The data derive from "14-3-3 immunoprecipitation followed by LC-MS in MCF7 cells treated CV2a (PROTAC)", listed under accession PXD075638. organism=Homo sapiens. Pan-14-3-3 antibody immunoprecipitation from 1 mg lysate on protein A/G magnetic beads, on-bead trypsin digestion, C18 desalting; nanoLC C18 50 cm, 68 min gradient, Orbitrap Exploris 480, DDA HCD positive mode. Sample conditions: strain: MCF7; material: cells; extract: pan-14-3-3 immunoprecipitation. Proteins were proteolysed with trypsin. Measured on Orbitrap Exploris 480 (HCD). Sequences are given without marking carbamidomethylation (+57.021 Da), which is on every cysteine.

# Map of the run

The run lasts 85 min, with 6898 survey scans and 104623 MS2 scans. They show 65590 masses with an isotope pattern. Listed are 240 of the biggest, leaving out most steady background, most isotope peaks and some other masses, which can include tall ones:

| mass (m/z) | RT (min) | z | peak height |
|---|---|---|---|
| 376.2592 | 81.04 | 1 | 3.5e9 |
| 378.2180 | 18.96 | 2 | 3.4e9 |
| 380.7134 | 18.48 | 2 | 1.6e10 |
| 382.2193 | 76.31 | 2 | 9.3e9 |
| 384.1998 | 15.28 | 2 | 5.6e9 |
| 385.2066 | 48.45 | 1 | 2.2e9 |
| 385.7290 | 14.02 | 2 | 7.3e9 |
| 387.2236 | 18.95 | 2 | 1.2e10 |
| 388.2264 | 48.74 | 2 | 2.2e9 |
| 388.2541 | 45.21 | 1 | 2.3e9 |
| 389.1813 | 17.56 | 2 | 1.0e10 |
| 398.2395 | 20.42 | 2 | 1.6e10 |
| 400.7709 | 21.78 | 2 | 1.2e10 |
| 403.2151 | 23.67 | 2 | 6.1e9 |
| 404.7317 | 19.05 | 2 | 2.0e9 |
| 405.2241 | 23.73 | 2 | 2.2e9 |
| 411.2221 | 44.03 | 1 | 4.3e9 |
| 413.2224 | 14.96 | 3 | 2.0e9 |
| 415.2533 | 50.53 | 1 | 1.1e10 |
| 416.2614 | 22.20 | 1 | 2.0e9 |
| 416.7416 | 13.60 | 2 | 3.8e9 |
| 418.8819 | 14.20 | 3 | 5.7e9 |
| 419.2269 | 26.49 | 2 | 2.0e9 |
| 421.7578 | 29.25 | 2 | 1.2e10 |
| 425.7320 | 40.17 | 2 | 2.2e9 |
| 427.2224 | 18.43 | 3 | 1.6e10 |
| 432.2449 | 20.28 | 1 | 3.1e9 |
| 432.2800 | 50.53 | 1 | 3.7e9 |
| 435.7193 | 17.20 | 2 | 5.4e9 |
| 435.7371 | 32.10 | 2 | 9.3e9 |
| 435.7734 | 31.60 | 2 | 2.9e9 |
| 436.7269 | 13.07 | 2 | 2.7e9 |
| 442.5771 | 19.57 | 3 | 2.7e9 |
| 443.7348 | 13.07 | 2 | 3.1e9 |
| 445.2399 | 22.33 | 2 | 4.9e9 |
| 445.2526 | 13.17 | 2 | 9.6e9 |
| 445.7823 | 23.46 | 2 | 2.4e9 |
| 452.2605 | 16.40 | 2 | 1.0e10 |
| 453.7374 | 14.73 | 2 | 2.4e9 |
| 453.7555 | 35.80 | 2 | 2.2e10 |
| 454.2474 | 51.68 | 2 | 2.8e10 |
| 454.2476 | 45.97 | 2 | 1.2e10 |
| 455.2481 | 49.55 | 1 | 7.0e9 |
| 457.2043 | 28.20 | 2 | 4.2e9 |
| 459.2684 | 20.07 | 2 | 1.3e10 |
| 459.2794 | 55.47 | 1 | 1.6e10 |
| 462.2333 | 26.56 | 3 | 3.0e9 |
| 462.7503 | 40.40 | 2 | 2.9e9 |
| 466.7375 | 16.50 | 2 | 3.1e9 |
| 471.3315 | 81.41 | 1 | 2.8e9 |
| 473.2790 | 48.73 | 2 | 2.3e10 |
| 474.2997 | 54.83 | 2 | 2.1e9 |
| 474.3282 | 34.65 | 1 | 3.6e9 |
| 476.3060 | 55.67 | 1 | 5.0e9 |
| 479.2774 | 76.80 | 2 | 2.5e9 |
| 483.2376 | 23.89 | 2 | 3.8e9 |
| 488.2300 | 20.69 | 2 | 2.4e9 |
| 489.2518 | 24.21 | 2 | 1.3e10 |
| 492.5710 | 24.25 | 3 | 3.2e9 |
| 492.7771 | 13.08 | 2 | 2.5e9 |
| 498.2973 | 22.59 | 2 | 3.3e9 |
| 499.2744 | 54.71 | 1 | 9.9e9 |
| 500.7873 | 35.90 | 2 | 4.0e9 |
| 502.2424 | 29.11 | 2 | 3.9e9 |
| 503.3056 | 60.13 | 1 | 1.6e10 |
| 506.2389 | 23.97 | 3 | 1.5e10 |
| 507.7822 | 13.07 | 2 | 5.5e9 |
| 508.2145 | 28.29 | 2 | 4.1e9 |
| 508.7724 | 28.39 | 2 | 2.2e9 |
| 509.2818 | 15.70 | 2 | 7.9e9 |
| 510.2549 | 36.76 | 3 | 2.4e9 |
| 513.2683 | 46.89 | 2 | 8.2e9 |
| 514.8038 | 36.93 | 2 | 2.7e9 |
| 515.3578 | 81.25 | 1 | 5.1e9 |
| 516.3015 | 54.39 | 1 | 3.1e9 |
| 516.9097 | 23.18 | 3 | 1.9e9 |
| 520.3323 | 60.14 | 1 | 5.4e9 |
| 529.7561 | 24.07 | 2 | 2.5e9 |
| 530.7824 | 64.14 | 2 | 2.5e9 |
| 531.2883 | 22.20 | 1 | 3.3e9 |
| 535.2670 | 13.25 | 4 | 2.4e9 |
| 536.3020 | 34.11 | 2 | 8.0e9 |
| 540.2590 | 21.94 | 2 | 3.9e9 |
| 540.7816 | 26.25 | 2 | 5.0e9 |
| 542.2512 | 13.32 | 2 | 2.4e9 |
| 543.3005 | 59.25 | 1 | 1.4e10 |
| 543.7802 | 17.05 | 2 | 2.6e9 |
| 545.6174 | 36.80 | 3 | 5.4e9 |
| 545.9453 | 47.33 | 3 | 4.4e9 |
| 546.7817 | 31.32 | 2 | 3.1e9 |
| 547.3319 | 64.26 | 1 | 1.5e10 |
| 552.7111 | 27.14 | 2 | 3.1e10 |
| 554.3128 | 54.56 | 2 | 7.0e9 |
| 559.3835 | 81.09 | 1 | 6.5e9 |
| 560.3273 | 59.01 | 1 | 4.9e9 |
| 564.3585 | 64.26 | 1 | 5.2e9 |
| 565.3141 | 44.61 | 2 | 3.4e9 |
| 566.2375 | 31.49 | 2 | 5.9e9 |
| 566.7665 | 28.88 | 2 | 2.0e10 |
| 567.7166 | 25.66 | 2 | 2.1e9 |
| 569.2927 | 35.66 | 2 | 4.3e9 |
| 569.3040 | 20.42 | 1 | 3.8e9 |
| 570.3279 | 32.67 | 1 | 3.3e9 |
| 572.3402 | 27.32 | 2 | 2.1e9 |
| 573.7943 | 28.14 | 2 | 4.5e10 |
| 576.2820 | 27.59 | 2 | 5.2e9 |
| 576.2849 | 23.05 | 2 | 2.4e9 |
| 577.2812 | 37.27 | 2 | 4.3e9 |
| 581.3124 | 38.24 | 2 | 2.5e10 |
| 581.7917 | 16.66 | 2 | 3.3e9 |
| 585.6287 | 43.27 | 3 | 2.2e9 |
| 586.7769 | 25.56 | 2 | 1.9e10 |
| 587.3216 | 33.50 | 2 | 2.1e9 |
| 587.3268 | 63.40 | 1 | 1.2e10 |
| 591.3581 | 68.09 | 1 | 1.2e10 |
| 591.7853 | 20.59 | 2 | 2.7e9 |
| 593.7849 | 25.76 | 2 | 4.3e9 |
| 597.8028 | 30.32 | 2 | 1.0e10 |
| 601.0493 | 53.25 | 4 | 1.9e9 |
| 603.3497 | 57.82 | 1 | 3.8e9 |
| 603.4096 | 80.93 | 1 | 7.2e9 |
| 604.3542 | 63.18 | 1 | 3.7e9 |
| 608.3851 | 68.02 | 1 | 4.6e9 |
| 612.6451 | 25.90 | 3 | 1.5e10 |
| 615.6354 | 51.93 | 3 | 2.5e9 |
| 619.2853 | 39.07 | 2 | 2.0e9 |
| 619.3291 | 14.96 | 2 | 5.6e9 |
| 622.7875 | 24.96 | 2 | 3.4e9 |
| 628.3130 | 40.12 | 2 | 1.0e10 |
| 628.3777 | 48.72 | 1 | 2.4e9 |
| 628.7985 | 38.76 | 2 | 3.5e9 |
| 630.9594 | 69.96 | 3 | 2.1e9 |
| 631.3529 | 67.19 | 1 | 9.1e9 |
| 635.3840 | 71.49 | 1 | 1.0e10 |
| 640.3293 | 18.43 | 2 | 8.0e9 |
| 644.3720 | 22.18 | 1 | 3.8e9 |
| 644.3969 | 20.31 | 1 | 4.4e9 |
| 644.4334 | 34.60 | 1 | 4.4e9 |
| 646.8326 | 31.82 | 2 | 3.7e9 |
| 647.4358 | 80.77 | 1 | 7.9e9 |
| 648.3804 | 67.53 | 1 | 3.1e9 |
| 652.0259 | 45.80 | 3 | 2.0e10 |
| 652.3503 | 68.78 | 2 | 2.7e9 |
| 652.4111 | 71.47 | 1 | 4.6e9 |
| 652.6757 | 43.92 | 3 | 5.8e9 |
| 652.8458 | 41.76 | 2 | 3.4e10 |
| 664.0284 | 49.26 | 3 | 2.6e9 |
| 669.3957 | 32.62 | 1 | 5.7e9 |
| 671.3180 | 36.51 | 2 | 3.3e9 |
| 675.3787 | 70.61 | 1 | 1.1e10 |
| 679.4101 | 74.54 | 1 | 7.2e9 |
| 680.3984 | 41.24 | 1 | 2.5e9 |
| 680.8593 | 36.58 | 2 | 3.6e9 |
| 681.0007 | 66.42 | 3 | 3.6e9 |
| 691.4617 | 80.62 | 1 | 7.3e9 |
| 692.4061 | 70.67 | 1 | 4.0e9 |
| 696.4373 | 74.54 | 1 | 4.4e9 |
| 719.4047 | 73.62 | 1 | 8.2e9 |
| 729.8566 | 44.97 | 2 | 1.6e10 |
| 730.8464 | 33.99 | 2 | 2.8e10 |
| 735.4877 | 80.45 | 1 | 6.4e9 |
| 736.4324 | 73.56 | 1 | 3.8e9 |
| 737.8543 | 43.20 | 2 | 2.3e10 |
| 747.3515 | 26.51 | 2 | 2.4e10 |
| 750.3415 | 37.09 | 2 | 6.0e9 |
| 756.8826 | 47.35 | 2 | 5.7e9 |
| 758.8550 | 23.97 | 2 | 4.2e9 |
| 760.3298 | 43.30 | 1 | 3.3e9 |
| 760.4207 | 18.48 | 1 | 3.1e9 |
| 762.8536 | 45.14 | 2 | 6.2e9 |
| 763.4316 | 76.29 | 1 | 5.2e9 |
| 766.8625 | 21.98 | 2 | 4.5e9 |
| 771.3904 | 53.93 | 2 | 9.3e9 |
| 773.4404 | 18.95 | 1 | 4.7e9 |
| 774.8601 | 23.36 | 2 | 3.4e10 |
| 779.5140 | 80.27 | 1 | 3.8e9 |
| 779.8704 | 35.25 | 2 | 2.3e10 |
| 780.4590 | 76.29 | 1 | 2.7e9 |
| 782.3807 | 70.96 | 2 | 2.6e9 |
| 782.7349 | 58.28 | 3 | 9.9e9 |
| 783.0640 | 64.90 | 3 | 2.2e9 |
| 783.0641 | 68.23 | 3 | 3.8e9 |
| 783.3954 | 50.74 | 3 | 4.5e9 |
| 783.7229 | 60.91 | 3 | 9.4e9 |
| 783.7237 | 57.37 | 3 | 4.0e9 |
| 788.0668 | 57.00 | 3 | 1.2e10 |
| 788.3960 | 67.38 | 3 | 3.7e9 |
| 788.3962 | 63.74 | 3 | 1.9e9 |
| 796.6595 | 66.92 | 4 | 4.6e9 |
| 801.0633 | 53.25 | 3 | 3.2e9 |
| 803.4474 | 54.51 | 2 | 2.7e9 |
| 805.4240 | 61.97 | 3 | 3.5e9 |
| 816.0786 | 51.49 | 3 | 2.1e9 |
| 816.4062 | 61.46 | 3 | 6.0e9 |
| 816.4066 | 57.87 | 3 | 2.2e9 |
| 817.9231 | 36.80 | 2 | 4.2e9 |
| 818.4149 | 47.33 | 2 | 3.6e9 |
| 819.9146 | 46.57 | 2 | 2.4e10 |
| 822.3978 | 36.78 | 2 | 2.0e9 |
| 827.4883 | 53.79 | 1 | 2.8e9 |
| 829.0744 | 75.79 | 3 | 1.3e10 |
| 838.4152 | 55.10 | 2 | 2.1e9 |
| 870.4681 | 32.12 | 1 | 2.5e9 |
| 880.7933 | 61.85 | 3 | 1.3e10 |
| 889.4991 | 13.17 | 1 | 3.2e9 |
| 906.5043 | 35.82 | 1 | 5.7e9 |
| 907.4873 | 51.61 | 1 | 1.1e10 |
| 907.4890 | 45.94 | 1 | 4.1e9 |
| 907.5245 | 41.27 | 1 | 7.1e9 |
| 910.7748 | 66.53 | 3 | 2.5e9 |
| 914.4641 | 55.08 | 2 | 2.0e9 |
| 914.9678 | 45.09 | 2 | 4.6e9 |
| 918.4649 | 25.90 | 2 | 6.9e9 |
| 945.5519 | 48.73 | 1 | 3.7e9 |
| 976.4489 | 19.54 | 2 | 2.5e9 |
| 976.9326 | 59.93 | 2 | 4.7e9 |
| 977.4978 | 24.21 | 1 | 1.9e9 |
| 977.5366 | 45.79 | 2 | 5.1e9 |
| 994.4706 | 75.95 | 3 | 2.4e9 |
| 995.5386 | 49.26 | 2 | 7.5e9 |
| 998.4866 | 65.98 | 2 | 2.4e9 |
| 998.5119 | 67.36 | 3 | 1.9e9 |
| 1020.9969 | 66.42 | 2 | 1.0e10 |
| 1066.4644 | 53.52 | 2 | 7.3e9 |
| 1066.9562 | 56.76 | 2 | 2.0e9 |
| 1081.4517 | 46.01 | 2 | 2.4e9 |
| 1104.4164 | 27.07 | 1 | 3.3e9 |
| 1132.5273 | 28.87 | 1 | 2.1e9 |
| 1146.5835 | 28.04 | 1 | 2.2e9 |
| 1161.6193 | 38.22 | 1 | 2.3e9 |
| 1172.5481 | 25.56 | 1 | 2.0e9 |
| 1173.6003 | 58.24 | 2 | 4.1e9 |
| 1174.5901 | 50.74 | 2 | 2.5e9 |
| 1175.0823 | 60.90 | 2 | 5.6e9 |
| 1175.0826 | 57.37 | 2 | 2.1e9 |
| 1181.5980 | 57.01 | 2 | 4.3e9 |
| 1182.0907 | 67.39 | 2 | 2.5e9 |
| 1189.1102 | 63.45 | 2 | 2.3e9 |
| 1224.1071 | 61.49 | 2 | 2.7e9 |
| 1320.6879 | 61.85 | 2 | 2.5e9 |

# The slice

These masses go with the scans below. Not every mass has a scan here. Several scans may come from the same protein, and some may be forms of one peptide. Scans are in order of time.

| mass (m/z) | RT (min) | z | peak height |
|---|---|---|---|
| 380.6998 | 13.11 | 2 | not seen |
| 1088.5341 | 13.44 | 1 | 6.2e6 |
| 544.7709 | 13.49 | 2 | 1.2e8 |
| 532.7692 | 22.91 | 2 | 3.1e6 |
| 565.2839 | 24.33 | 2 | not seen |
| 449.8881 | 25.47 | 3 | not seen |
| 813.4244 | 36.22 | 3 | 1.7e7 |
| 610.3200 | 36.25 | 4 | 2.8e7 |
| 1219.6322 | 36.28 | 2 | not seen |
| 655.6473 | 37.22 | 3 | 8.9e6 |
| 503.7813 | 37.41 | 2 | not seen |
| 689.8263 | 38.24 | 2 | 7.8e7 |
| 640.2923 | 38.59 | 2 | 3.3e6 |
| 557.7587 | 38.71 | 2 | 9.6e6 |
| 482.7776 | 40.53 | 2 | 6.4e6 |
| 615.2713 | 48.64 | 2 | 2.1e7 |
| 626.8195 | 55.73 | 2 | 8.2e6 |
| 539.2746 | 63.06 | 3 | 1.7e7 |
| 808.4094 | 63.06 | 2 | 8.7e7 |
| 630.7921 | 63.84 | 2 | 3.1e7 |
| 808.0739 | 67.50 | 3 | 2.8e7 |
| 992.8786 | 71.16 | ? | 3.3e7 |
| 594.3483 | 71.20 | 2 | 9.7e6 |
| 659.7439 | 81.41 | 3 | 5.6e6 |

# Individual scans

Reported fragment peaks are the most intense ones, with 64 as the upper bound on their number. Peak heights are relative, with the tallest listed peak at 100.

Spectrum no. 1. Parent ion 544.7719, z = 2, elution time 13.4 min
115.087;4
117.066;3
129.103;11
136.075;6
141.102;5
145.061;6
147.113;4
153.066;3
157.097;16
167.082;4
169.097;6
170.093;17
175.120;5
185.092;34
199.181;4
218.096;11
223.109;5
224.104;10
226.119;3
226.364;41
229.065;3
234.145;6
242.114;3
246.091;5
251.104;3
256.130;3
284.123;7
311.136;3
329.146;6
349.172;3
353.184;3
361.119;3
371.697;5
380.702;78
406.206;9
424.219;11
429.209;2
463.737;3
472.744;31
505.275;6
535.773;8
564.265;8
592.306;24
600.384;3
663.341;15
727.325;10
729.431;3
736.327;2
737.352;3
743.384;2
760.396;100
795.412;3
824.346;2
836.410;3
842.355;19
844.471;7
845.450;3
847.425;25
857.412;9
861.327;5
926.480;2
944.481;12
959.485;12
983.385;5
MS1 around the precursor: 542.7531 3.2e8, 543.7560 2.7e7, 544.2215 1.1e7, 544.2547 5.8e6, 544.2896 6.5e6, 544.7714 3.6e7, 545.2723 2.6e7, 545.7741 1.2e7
Possible sequences:
1. GSPSPASVSSGR, probability 99%
Peak annotations: 760.396 (y8) | 380.702 (y8^2+) | 185.092 (int. SP) | 472.744 (y10^2+) | 847.425 (y9) | 592.306 (y6) | 157.097 (int. SP-CO) | 663.341 (y7) | 944.481 (y10) | 424.219 (y9^2+) | 224.104 (b3-H2O) | 406.206 (y4) | 145.061 (b2) | 169.097 (int. PA) | 505.275 (y5) | 329.146 (b4) | 371.697 (y8-H2O^2+) | 175.120 (y1) | 141.102 (int. PA-CO) | 167.082 (int. SP-H2O) | 463.737 (y10-H2O^2+) | 311.136 (b4-H2O) | 117.066 (a2) | 353.184 (int. PSPA) | 256.130 (int. SPA) | 242.114 (b3) | 926.480 (y10-H2O)

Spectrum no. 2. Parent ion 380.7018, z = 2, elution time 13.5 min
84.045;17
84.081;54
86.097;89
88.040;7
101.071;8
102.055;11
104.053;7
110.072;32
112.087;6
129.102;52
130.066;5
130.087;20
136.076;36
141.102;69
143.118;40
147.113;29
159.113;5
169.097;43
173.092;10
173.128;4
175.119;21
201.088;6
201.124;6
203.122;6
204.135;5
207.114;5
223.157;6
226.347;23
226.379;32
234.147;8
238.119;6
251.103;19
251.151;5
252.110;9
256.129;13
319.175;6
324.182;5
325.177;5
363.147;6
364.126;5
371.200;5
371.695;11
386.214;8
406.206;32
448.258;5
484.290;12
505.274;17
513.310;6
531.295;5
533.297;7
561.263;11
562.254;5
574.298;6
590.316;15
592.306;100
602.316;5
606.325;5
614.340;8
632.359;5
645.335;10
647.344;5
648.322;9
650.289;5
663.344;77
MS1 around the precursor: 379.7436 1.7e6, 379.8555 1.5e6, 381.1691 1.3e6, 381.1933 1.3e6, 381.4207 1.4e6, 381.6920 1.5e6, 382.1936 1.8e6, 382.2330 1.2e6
Compared with scan 1, the neutral mass is about 328.14 Da lighter. Shared peaks include scan 1's y1, y4, y5, y6 and y7.
Possible sequences:
1. PASVSSGR, probability 99%
Peak annotations: 592.306 (y6) | 663.344 (y7) | 141.102 (a2) | 169.097 (b2) | 406.206 (y4) | 175.119 (y1) | 505.274 (y5) | 256.129 (b3) | 371.695 (prec-H2O^2+) | 645.335 (y7-H2O) | 238.119 (b3-H2O) | 319.175 (y3) | 574.298 (y6-H2O) | 112.087 (immonium R-NH3)

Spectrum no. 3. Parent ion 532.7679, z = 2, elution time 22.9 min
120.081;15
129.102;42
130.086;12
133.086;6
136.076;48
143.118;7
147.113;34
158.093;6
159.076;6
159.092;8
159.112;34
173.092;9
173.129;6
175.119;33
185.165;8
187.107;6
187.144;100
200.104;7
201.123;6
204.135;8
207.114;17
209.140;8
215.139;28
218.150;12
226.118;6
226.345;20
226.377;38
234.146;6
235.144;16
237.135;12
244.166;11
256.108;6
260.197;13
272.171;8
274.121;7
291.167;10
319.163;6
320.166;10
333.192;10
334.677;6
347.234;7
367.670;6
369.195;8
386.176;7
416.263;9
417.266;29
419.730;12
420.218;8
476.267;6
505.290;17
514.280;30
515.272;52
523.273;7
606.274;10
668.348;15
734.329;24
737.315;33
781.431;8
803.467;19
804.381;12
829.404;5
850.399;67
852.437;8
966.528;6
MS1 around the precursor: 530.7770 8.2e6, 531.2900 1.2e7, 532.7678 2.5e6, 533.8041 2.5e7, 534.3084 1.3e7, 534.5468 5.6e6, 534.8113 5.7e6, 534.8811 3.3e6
Possible sequences:
1. TIIMQDESK, probability 99%
Peak annotations: 187.144 (a2) | 850.399 (y7) | 129.102 (y1-H2O) | 147.113 (y1) | 737.315 (y6) | 215.139 (b2) | 130.086 (y1-NH3) | 606.274 (y5) | 234.146 (y2)

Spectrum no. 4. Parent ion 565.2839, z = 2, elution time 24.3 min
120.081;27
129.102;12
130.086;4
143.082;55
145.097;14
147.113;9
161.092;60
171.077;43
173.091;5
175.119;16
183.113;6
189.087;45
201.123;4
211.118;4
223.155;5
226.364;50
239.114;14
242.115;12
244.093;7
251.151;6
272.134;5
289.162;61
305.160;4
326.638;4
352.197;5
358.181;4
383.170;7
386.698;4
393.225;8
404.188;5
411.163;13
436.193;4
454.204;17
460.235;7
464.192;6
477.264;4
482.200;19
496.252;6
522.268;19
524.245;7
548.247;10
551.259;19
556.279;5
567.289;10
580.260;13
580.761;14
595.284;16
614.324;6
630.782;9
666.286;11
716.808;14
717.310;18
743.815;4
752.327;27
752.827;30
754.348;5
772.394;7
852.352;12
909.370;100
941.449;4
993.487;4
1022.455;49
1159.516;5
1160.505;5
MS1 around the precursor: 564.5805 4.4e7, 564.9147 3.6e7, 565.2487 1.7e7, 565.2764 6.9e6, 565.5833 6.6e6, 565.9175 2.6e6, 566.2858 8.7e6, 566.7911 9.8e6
Possible sequences:
1. [Gln->pyro-Glu]-QVFGTHTTQK, probability 90%
Peak annotations: 120.081 (immonium F) | 129.102 (y1-H2O) | 147.113 (y1) | 460.235 (y8^2+) | 772.394 (y7) | 183.113 (a2) | 614.324 (y5) | 754.348 (b7) | 556.279 (prec-H2O^2+) | 130.086 (y1-NH3) | 386.698 (y7^2+) | 358.181 (b3) | 477.264 (y4)

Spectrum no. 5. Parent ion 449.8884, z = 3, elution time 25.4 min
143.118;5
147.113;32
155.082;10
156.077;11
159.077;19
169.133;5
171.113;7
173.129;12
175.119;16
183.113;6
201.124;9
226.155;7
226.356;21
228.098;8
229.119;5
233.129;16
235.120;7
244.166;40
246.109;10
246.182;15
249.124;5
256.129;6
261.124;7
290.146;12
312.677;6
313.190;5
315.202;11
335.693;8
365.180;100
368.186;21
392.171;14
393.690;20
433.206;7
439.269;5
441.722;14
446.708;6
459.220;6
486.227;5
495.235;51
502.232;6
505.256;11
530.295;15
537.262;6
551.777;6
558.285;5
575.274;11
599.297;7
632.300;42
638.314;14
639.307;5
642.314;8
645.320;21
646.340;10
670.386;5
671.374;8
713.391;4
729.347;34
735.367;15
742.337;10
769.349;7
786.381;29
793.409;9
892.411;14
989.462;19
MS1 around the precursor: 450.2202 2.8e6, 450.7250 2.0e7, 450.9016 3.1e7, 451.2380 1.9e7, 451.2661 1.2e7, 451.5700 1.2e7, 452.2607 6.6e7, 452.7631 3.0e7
Possible sequences:
1. TGSLPYSHIGCR, probability 99%
Peak annotations: 365.180 (y6^2+) | 495.235 (y8^2+) | 729.347 (y6) | 368.186 (y9^3+) | 989.462 (y8) | 159.077 (b2) | 175.119 (y1) | 392.171 (y3) | 892.411 (y7) | 505.256 (y4) | 246.109 (b3) | 642.314 (y5) | 228.098 (b3-H2O) | 446.708 (y7^2+) | 551.777 (y9^2+) | 486.227 (y8-H2O^2+)

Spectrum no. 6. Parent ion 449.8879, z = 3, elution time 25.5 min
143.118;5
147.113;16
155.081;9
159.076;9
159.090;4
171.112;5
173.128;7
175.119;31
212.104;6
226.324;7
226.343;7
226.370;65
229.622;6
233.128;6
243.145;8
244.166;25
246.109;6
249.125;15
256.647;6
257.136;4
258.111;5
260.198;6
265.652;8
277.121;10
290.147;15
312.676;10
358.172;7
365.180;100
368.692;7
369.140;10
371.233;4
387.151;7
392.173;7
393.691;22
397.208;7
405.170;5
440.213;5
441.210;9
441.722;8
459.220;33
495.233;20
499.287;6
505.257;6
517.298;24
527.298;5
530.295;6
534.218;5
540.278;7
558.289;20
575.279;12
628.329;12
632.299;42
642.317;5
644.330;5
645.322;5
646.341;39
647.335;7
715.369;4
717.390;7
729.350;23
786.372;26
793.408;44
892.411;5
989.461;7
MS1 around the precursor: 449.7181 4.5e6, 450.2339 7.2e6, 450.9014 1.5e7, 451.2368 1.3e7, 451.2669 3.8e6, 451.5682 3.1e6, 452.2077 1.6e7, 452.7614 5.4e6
Same precursor as scan 5 and at about the same time. Recurring here: that scan's y3, y4, y5, y6, y6^2+, y7, y8 and y8^2+.
Possible sequences:
1. TGSLPYSHIGCR, probability 99%
Peak annotations: 365.180 (y6^2+) | 175.119 (y1) | 729.350 (y6) | 495.233 (y8^2+) | 159.076 (b2) | 989.461 (y8) | 392.173 (y3) | 505.257 (y4) | 246.109 (b3) | 642.317 (y5) | 892.411 (y7)

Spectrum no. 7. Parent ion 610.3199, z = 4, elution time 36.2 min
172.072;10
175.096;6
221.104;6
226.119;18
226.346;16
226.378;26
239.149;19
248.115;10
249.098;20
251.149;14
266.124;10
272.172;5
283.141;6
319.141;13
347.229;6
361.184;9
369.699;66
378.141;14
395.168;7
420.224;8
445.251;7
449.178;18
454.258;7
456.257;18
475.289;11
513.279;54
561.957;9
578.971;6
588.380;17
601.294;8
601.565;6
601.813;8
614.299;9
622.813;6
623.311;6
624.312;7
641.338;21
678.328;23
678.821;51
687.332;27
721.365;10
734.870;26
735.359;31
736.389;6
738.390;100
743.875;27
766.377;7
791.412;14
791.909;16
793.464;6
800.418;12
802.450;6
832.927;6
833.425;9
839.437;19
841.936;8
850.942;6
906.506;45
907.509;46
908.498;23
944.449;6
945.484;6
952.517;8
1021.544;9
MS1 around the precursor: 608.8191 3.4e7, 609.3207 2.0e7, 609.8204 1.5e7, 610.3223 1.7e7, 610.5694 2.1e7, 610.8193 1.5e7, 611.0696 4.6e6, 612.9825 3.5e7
Possible sequences:
1. QHEAPSNRPLNELLTPQGPSPR, probability 99%
Peak annotations: 738.390 (y7) | 369.699 (y7^2+) | 513.279 (y5) | 678.821 (b12-NH3^2+) | 735.359 (b13-NH3^2+) | 743.875 (b13^2+) | 687.332 (b12^2+) | 734.870 (b13-H2O^2+) | 678.328 (b12-H2O^2+) | 641.338 (y6) | 249.098 (b2-NH3) | 839.437 (y8) | 456.257 (y4) | 449.178 (b4-NH3) | 226.119 (int. PQ) | 791.909 (b14-NH3^2+) | 378.141 (b3-NH3) | 791.412 (b14-H2O^2+) | 800.418 (b14^2+) | 721.365 (y7-NH3) | 248.115 (b2-H2O) | 266.124 (b2) | 361.184 (y7-NH3^2+) | 614.299 (b11-NH3^2+) | 420.224 (y8^2+) | 952.517 (y9) | 841.936 (b15-H2O^2+) | 624.312 (y6-NH3) | 395.168 (b3) | 623.311 (b11^2+ M+1) | 283.141 (int. PQG) | 850.942 (b15^2+) | 622.813 (b11^2+) | 272.172 (y2)

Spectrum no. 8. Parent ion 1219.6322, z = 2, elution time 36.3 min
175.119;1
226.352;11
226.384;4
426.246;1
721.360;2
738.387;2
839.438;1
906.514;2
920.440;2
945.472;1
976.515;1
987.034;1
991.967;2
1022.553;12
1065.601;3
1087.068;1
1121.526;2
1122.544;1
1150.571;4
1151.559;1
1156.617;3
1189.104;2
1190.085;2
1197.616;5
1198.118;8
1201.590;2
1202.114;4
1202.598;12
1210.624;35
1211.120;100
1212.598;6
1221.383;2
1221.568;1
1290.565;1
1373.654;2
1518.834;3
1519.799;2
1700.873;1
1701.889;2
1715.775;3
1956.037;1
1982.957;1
Possible sequences:
1. QHEAPSNRPLNELLTPQGPSPR, probability 90%
Peak annotations: 1211.120 (prec-NH3^2+) | 1210.624 (prec-H2O^2+) | 1022.553 (y19^2+) | 1518.834 (y14) | 1065.601 (y10) | 738.387 (y7) | 721.360 (y7-NH3) | 920.440 (b8) | 1701.889 (b15 M+1) | 1373.654 (b12) | 987.034 (y18^2+) | 1956.037 (y18-NH3) | 1087.068 (y20^2+) | 175.119 (y1) | 839.438 (y8) | 1700.873 (b15)

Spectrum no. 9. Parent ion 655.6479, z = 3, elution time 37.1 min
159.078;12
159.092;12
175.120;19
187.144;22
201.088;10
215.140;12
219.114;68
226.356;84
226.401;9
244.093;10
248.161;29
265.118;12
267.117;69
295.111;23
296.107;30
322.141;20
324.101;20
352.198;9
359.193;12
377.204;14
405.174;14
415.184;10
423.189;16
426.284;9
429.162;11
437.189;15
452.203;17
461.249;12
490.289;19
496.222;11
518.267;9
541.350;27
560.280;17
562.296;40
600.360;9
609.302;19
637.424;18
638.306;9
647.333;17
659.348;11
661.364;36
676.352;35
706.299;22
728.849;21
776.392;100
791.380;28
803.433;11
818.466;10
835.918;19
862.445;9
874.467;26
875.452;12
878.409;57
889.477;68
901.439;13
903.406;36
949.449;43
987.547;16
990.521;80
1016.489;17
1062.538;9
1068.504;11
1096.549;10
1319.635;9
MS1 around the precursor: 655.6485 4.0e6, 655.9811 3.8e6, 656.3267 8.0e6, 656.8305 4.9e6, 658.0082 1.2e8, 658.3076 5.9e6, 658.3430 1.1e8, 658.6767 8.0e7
Possible sequences:
1. YMLTHQELASDGEIETK, probability 99%
Peak annotations: 267.117 (a2) | 878.409 (y8) | 949.449 (y9) | 903.406 (b7) | 676.352 (y6) | 248.161 (y2) | 791.380 (y7) | 295.111 (b2) | 728.849 (y13^2+) | 490.289 (y4) | 835.918 (y15^2+) | 1016.489 (b8) | 452.203 (b7^2+) | 377.204 (y3) | 901.439 (y16^2+) | 359.193 (y3-H2O) | 415.184 (int. DGEI) | 1062.538 (y10) | 1319.635 (y12) | 352.198 (int. LTH)

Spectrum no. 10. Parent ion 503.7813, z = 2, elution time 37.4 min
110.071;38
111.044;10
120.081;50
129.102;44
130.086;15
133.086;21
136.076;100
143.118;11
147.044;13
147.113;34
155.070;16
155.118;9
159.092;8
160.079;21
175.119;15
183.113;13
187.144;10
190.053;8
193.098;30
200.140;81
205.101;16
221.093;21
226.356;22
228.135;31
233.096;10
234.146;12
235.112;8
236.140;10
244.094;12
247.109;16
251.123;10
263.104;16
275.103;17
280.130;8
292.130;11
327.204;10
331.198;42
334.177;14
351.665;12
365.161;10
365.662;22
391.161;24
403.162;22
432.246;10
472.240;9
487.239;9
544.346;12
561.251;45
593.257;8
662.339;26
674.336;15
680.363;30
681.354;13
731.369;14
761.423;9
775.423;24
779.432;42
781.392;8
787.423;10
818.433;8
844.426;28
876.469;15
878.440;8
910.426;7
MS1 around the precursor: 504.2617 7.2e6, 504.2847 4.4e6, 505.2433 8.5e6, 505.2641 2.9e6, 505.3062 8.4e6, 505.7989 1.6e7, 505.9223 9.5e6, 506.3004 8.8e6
Possible sequences:
1. NLVTFTPSK, probability 99%
Peak annotations: 200.140 (a2) | 120.081 (immonium F) | 129.102 (y1-H2O) | 331.198 (y3) | 779.432 (y7) | 147.113 (y1) | 228.135 (b2) | 680.363 (y6) | 130.086 (y1-NH3) | 234.146 (y2) | 432.246 (y4) | 327.204 (b3) | 761.423 (y7-H2O)

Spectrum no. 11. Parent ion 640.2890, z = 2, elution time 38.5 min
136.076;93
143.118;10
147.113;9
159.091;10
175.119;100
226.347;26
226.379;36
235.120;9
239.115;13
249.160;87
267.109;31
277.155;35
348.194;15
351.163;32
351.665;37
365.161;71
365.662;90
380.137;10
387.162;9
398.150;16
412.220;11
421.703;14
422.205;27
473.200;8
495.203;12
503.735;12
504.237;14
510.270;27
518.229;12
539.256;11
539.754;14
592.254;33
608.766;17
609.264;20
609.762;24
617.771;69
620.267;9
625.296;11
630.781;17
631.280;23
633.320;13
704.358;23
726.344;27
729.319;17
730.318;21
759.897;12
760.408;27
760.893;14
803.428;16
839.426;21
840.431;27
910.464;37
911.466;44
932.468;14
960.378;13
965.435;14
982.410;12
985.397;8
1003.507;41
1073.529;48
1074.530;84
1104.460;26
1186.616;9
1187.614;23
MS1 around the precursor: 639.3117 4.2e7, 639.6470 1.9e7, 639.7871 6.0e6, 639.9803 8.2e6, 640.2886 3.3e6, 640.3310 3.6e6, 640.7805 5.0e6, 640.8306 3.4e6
Possible sequences: no confident match

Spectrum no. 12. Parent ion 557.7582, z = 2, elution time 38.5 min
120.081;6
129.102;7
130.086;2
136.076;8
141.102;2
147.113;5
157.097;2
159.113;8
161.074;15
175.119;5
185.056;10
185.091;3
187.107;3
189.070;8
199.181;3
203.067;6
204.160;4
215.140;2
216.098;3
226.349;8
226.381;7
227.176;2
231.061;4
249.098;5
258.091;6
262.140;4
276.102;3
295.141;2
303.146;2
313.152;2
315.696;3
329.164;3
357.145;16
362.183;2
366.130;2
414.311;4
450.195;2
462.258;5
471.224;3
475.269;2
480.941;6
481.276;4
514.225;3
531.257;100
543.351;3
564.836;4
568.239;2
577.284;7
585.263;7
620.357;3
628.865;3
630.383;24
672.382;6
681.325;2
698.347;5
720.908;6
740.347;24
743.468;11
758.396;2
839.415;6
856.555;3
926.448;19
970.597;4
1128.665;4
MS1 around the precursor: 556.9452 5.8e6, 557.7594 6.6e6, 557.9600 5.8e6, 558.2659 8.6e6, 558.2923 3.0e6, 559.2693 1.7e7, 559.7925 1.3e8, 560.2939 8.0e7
Possible sequences:
1. GMSVYDSLDK, probability 99%
Peak annotations: 740.347 (y6) | 926.448 (y8) | 161.074 (a2) | 189.070 (b2) | 136.076 (immonium Y) | 129.102 (y1-H2O) | 577.284 (y5) | 258.091 (b3-H2O) | 839.415 (y7) | 147.113 (y1) | 462.258 (y4) | 262.140 (y2) | 276.102 (b3) | 130.086 (y1-NH3) | 366.130 (int. YDS)

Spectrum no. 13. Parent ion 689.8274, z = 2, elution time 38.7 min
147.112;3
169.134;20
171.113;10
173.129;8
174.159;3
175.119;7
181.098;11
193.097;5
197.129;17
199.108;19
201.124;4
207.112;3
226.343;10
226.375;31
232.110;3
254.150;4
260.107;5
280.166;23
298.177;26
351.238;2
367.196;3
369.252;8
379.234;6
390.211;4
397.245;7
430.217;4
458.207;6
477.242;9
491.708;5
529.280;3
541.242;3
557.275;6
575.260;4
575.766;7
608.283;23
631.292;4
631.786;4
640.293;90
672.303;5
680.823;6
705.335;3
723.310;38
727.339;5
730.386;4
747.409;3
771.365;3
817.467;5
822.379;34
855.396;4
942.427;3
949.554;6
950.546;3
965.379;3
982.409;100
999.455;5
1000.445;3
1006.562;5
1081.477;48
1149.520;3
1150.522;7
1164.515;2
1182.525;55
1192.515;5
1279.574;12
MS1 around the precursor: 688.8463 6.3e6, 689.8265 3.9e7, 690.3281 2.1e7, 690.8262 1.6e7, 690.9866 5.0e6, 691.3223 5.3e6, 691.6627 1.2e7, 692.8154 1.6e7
Possible sequences:
1. VPTVCVDMSTNR, probability 99%
Peak annotations: 982.409 (y8) | 640.293 (y11^2+) | 1182.525 (y10) | 1081.477 (y9) | 723.310 (y6) | 822.379 (y7) | 298.177 (b3) | 280.166 (b3-H2O) | 608.283 (y5) | 169.134 (a2) | 199.108 (int. PT) | 197.129 (b2) | 1279.574 (y11) | 181.098 (int. PT-H2O) | 171.113 (int. PT-CO) | 477.242 (y4) | 369.252 (a4) | 173.129 (int. TV-CO) | 397.245 (b4) | 175.119 (y1) | 379.234 (b4-H2O) | 458.207 (int. PTVC) | 557.275 (b5) | 680.823 (prec-H2O^2+) | 491.708 (y8^2+) | 672.303 (int. PTVCVD) | 260.107 (int. VC) | 631.786 (y11-NH3^2+) | 201.124 (int. TV) | 390.211 (y3) | 631.292 (y11-H2O^2+) | 965.379 (y8-NH3) | 529.280 (a5) | 771.365 (b7) | 541.242 (y9^2+) | 232.110 (int. VC-CO) | 1164.515 (y10-H2O)

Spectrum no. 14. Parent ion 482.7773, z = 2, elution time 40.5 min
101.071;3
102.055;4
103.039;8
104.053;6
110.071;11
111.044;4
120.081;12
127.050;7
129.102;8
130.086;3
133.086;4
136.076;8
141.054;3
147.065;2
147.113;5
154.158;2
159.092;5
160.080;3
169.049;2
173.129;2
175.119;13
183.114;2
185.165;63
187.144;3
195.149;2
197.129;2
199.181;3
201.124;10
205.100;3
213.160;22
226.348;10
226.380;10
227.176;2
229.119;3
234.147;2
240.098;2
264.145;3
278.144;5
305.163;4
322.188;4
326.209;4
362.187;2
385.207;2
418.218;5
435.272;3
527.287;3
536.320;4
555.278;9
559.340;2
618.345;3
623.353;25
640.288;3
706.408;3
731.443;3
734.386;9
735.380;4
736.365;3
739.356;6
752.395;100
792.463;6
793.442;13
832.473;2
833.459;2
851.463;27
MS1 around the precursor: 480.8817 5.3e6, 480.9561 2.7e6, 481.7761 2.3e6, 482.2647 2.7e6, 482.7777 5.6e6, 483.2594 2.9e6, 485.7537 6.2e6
Possible sequences:
1. IVESTLFR, probability 99%
Peak annotations: 752.395 (y6) | 185.165 (a2) | 851.463 (y7) | 623.353 (y5) | 213.160 (b2) | 175.119 (y1) | 120.081 (immonium F) | 201.124 (int. VE-CO) | 734.386 (y6-H2O) | 102.055 (immonium E) | 536.320 (y4) | 322.188 (y2) | 305.163 (y2-NH3) | 229.119 (int. VE) | 435.272 (y3) | 195.149 (b2-H2O) | 833.459 (y7-H2O)
Likely also present: RFNHVSFWVVR, charge 3, m/z 482.93; its peaks: 418.218 (b3) | 555.278 (b4) | 559.340 (y4) | 706.408 (y5) | 793.442 (y6)

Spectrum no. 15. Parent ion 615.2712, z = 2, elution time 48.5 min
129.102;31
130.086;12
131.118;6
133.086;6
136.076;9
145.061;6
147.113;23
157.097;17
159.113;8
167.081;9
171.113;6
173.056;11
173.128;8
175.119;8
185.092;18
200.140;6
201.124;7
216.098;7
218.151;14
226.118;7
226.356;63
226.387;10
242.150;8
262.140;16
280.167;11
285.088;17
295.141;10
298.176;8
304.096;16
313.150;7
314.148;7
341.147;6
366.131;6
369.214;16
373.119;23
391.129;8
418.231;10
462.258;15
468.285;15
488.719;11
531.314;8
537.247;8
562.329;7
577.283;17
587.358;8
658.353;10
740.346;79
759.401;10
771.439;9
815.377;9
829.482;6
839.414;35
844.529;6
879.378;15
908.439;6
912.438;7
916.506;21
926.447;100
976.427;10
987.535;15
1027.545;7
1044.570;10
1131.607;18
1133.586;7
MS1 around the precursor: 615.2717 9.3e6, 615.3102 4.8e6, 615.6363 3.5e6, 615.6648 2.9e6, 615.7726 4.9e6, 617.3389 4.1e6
Against scan 12, this peptide measures about 115.03 Da heavier. Recurring here: that scan's y1, y2, y4, y5, y6, y7 and y8. Shifted by that mass: scan 12's b2 to 304.096 (b3 here), b3 to 391.129 (b4 here).
Possible sequences:
1. DGMSVYDSLDK, probability 99%
Peak annotations: 926.447 (y8) | 740.346 (y6) | 839.414 (y7) | 129.102 (y1-H2O) | 373.119 (b4-H2O) | 147.113 (y1) | 577.283 (y5) | 304.096 (b3) | 262.140 (y2) | 462.258 (y4) | 130.086 (y1-NH3) | 173.056 (b2) | 136.076 (immonium Y) | 391.129 (b4) | 173.128 (int. SL-CO) | 201.124 (int. SL) | 908.439 (y8-H2O) | 366.131 (int. YDS) | 145.061 (a2)

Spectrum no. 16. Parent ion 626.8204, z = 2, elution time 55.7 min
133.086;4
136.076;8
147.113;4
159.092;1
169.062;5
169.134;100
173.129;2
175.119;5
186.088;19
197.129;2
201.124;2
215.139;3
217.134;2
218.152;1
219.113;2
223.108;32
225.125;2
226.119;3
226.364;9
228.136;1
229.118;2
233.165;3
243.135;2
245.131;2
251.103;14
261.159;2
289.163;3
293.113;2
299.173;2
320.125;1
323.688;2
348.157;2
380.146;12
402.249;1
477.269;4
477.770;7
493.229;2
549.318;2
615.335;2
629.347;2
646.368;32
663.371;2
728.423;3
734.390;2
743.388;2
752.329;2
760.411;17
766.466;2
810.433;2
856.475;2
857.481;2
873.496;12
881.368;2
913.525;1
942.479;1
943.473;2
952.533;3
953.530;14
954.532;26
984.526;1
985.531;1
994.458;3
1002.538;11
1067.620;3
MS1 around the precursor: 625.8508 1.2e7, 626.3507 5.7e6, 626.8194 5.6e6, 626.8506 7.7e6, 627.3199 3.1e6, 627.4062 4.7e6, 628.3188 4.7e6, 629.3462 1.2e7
Possible sequences:
1. SYELNPFINR, probability 99%
Peak annotations: 223.108 (a2) | 646.368 (y5) | 760.411 (y6) | 251.103 (b2) | 873.496 (y7) | 380.146 (b3) | 1002.538 (y8) | 136.076 (immonium Y) | 175.119 (y1) | 289.163 (y2) | 857.481 (y7-NH3 M+1) | 856.475 (y7-NH3) | 743.388 (y6-NH3) | 629.347 (y5-NH3) | 323.688 (y5^2+) | 493.229 (b4) | 549.318 (y4) | 402.249 (y3) | 985.531 (y8-H2O M+1) | 984.526 (y8-H2O)

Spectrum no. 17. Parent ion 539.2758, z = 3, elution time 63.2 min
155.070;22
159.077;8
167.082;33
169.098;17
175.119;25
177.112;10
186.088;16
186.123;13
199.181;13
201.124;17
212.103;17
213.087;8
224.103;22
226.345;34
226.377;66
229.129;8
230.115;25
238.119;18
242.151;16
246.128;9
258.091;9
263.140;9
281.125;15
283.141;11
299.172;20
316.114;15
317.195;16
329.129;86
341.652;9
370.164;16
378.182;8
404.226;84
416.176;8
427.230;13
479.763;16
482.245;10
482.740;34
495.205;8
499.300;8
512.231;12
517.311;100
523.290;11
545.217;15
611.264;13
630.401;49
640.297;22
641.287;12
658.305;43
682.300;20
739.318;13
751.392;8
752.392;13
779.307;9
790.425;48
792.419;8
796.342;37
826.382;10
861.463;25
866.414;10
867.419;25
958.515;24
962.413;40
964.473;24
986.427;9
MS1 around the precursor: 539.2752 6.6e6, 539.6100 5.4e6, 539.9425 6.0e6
Possible sequences:
1. TQADELPACLLSAAR, probability 99%
Peak annotations: 517.311 (y5) | 329.129 (int. PAC) | 404.226 (y4) | 630.401 (y6) | 790.425 (y7) | 658.305 (b6) | 230.115 (b2) | 861.463 (y8) | 175.119 (y1) | 958.515 (y9) | 640.297 (b6-H2O) | 201.124 (int. LS) | 212.103 (b2-H2O) | 169.098 (int. PA) | 317.195 (y3) | 479.763 (y9^2+) | 545.217 (b5) | 316.114 (int. ADE) | 283.141 (b3-H2O) | 986.427 (b9) | 213.087 (b2-NH3) | 229.129 (y2-NH3) | 159.077 (int. SA) | 416.176 (b4) | 499.300 (y5-H2O)

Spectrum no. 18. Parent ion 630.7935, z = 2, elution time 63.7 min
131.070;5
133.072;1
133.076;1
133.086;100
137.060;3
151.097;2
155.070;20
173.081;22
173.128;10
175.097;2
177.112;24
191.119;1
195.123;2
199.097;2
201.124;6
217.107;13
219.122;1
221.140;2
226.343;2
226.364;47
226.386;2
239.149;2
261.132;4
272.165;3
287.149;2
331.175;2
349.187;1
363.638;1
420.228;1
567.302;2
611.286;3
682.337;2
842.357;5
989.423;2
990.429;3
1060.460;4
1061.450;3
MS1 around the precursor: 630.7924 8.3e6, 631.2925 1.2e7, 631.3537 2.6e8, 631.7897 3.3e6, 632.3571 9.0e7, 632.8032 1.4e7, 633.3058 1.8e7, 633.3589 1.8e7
Possible sequences:
1. SLAFCDFCLK, probability 85%
Peak annotations: 173.128 (a2) | 201.124 (b2) | 842.357 (y6) | 1060.460 (y8) | 272.165 (b3) | 989.423 (y7) | 567.302 (y4) | 420.228 (y3)

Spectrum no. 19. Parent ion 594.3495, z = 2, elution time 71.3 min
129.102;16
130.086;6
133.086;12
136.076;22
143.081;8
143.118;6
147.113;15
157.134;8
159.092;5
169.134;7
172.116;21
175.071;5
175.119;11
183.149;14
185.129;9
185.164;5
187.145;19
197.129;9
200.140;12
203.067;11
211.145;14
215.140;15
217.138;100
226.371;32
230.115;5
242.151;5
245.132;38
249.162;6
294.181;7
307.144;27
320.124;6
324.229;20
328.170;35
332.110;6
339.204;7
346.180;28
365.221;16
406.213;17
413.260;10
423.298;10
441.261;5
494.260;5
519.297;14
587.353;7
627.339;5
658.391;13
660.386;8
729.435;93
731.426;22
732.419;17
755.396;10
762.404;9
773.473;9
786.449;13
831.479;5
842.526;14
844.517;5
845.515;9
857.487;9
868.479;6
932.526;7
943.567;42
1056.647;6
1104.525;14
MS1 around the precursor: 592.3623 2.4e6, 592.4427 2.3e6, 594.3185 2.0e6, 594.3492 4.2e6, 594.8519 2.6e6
Possible sequences:
1. MLTLPILVCK, probability 99%
Peak annotations: 217.138 (a2) | 729.435 (y6) | 943.567 (y8) | 245.132 (b2) | 328.170 (b3-H2O) | 346.180 (b3) | 307.144 (y2) | 324.229 (int. LPI) | 187.145 (int. LT-CO) | 406.213 (y3) | 365.221 (y6^2+) | 129.102 (y1-H2O) | 215.140 (int. LT) | 147.113 (y1) | 842.526 (y7) | 211.145 (int. LP) | 519.297 (y4) | 183.149 (int. LP-CO) | 423.298 (int. PILV) | 197.129 (int. LT-H2O) | 130.086 (y1-NH3) | 1056.647 (y9)

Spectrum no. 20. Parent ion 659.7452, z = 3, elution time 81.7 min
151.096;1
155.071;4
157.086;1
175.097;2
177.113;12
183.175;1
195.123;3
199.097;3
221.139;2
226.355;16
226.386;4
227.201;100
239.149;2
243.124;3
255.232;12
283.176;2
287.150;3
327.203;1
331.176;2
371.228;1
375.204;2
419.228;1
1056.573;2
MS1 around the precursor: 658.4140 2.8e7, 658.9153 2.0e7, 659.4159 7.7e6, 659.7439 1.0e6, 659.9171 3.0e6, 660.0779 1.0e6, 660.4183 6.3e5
Possible sequences: no confident match

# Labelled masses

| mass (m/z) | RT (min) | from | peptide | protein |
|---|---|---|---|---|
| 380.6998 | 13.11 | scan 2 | PASVSSGR | ARAF |
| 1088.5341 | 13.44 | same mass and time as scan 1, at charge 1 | GSPSPASVSSGR | ARAF |
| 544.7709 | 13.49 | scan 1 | GSPSPASVSSGR | ARAF |
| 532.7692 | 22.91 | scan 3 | TIIMQDESK | DOCK5 |
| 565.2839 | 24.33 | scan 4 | [Gln->pyro-Glu]-QVFGTHTTQK | KIF23 |
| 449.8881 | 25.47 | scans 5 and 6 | TGSLPYSHIGCR | ARAF |
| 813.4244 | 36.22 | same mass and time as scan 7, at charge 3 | QHEAPSNRPLNELLTPQGPSPR | ARAF |
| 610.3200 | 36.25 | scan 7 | QHEAPSNRPLNELLTPQGPSPR | ARAF |
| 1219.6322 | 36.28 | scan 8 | QHEAPSNRPLNELLTPQGPSPR | ARAF |
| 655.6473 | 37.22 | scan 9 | YMLTHQELASDGEIETK | KIF23 |
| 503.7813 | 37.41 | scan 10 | NLVTFTPSK | DOCK5 |
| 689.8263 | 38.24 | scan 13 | VPTVCVDMSTNR | ARAF |
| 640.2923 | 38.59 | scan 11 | not assigned | - |
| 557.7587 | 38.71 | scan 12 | GMSVYDSLDK | ARAF |
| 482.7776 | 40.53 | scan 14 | IVESTLFR | DOCK5 |
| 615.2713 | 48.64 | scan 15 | DGMSVYDSLDK | ARAF |
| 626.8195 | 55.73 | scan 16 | SYELNPFINR | MGP |
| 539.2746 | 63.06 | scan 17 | TQADELPACLLSAAR | ARAF |
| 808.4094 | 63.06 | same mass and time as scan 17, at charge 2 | TQADELPACLLSAAR | ARAF |
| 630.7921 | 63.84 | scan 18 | SLAFCDFCLK | ARAF |
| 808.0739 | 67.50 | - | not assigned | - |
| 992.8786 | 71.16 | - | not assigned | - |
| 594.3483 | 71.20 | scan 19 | MLTLPILVCK | GPRC5A |
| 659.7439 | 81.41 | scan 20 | not assigned | - |

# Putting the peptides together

- Scans 1, 2, 5, 6, 7, 8, 12, 13, 15, 17 and 18: 9 peptides of Serine/threonine-protein kinase A-Raf (ARAF, P10398). These scans cover residues 37-47, 108-117, 140-151, 167-188, 256-267, 504-515 and 589-603 of its 606 residues.
- Scans 3, 10 and 14: 3 peptides of Dedicator of cytokinesis protein 5 (DOCK5, Q9H7D0). These scans cover residues 605-613, 863-870 and 1209-1217 of its 1870 residues.
- Scans 4 and 9: 2 peptides of Kinesin-like protein KIF23 (KIF23, Q02241). These scans cover residues 77-86 and 858-874 of its 960 residues.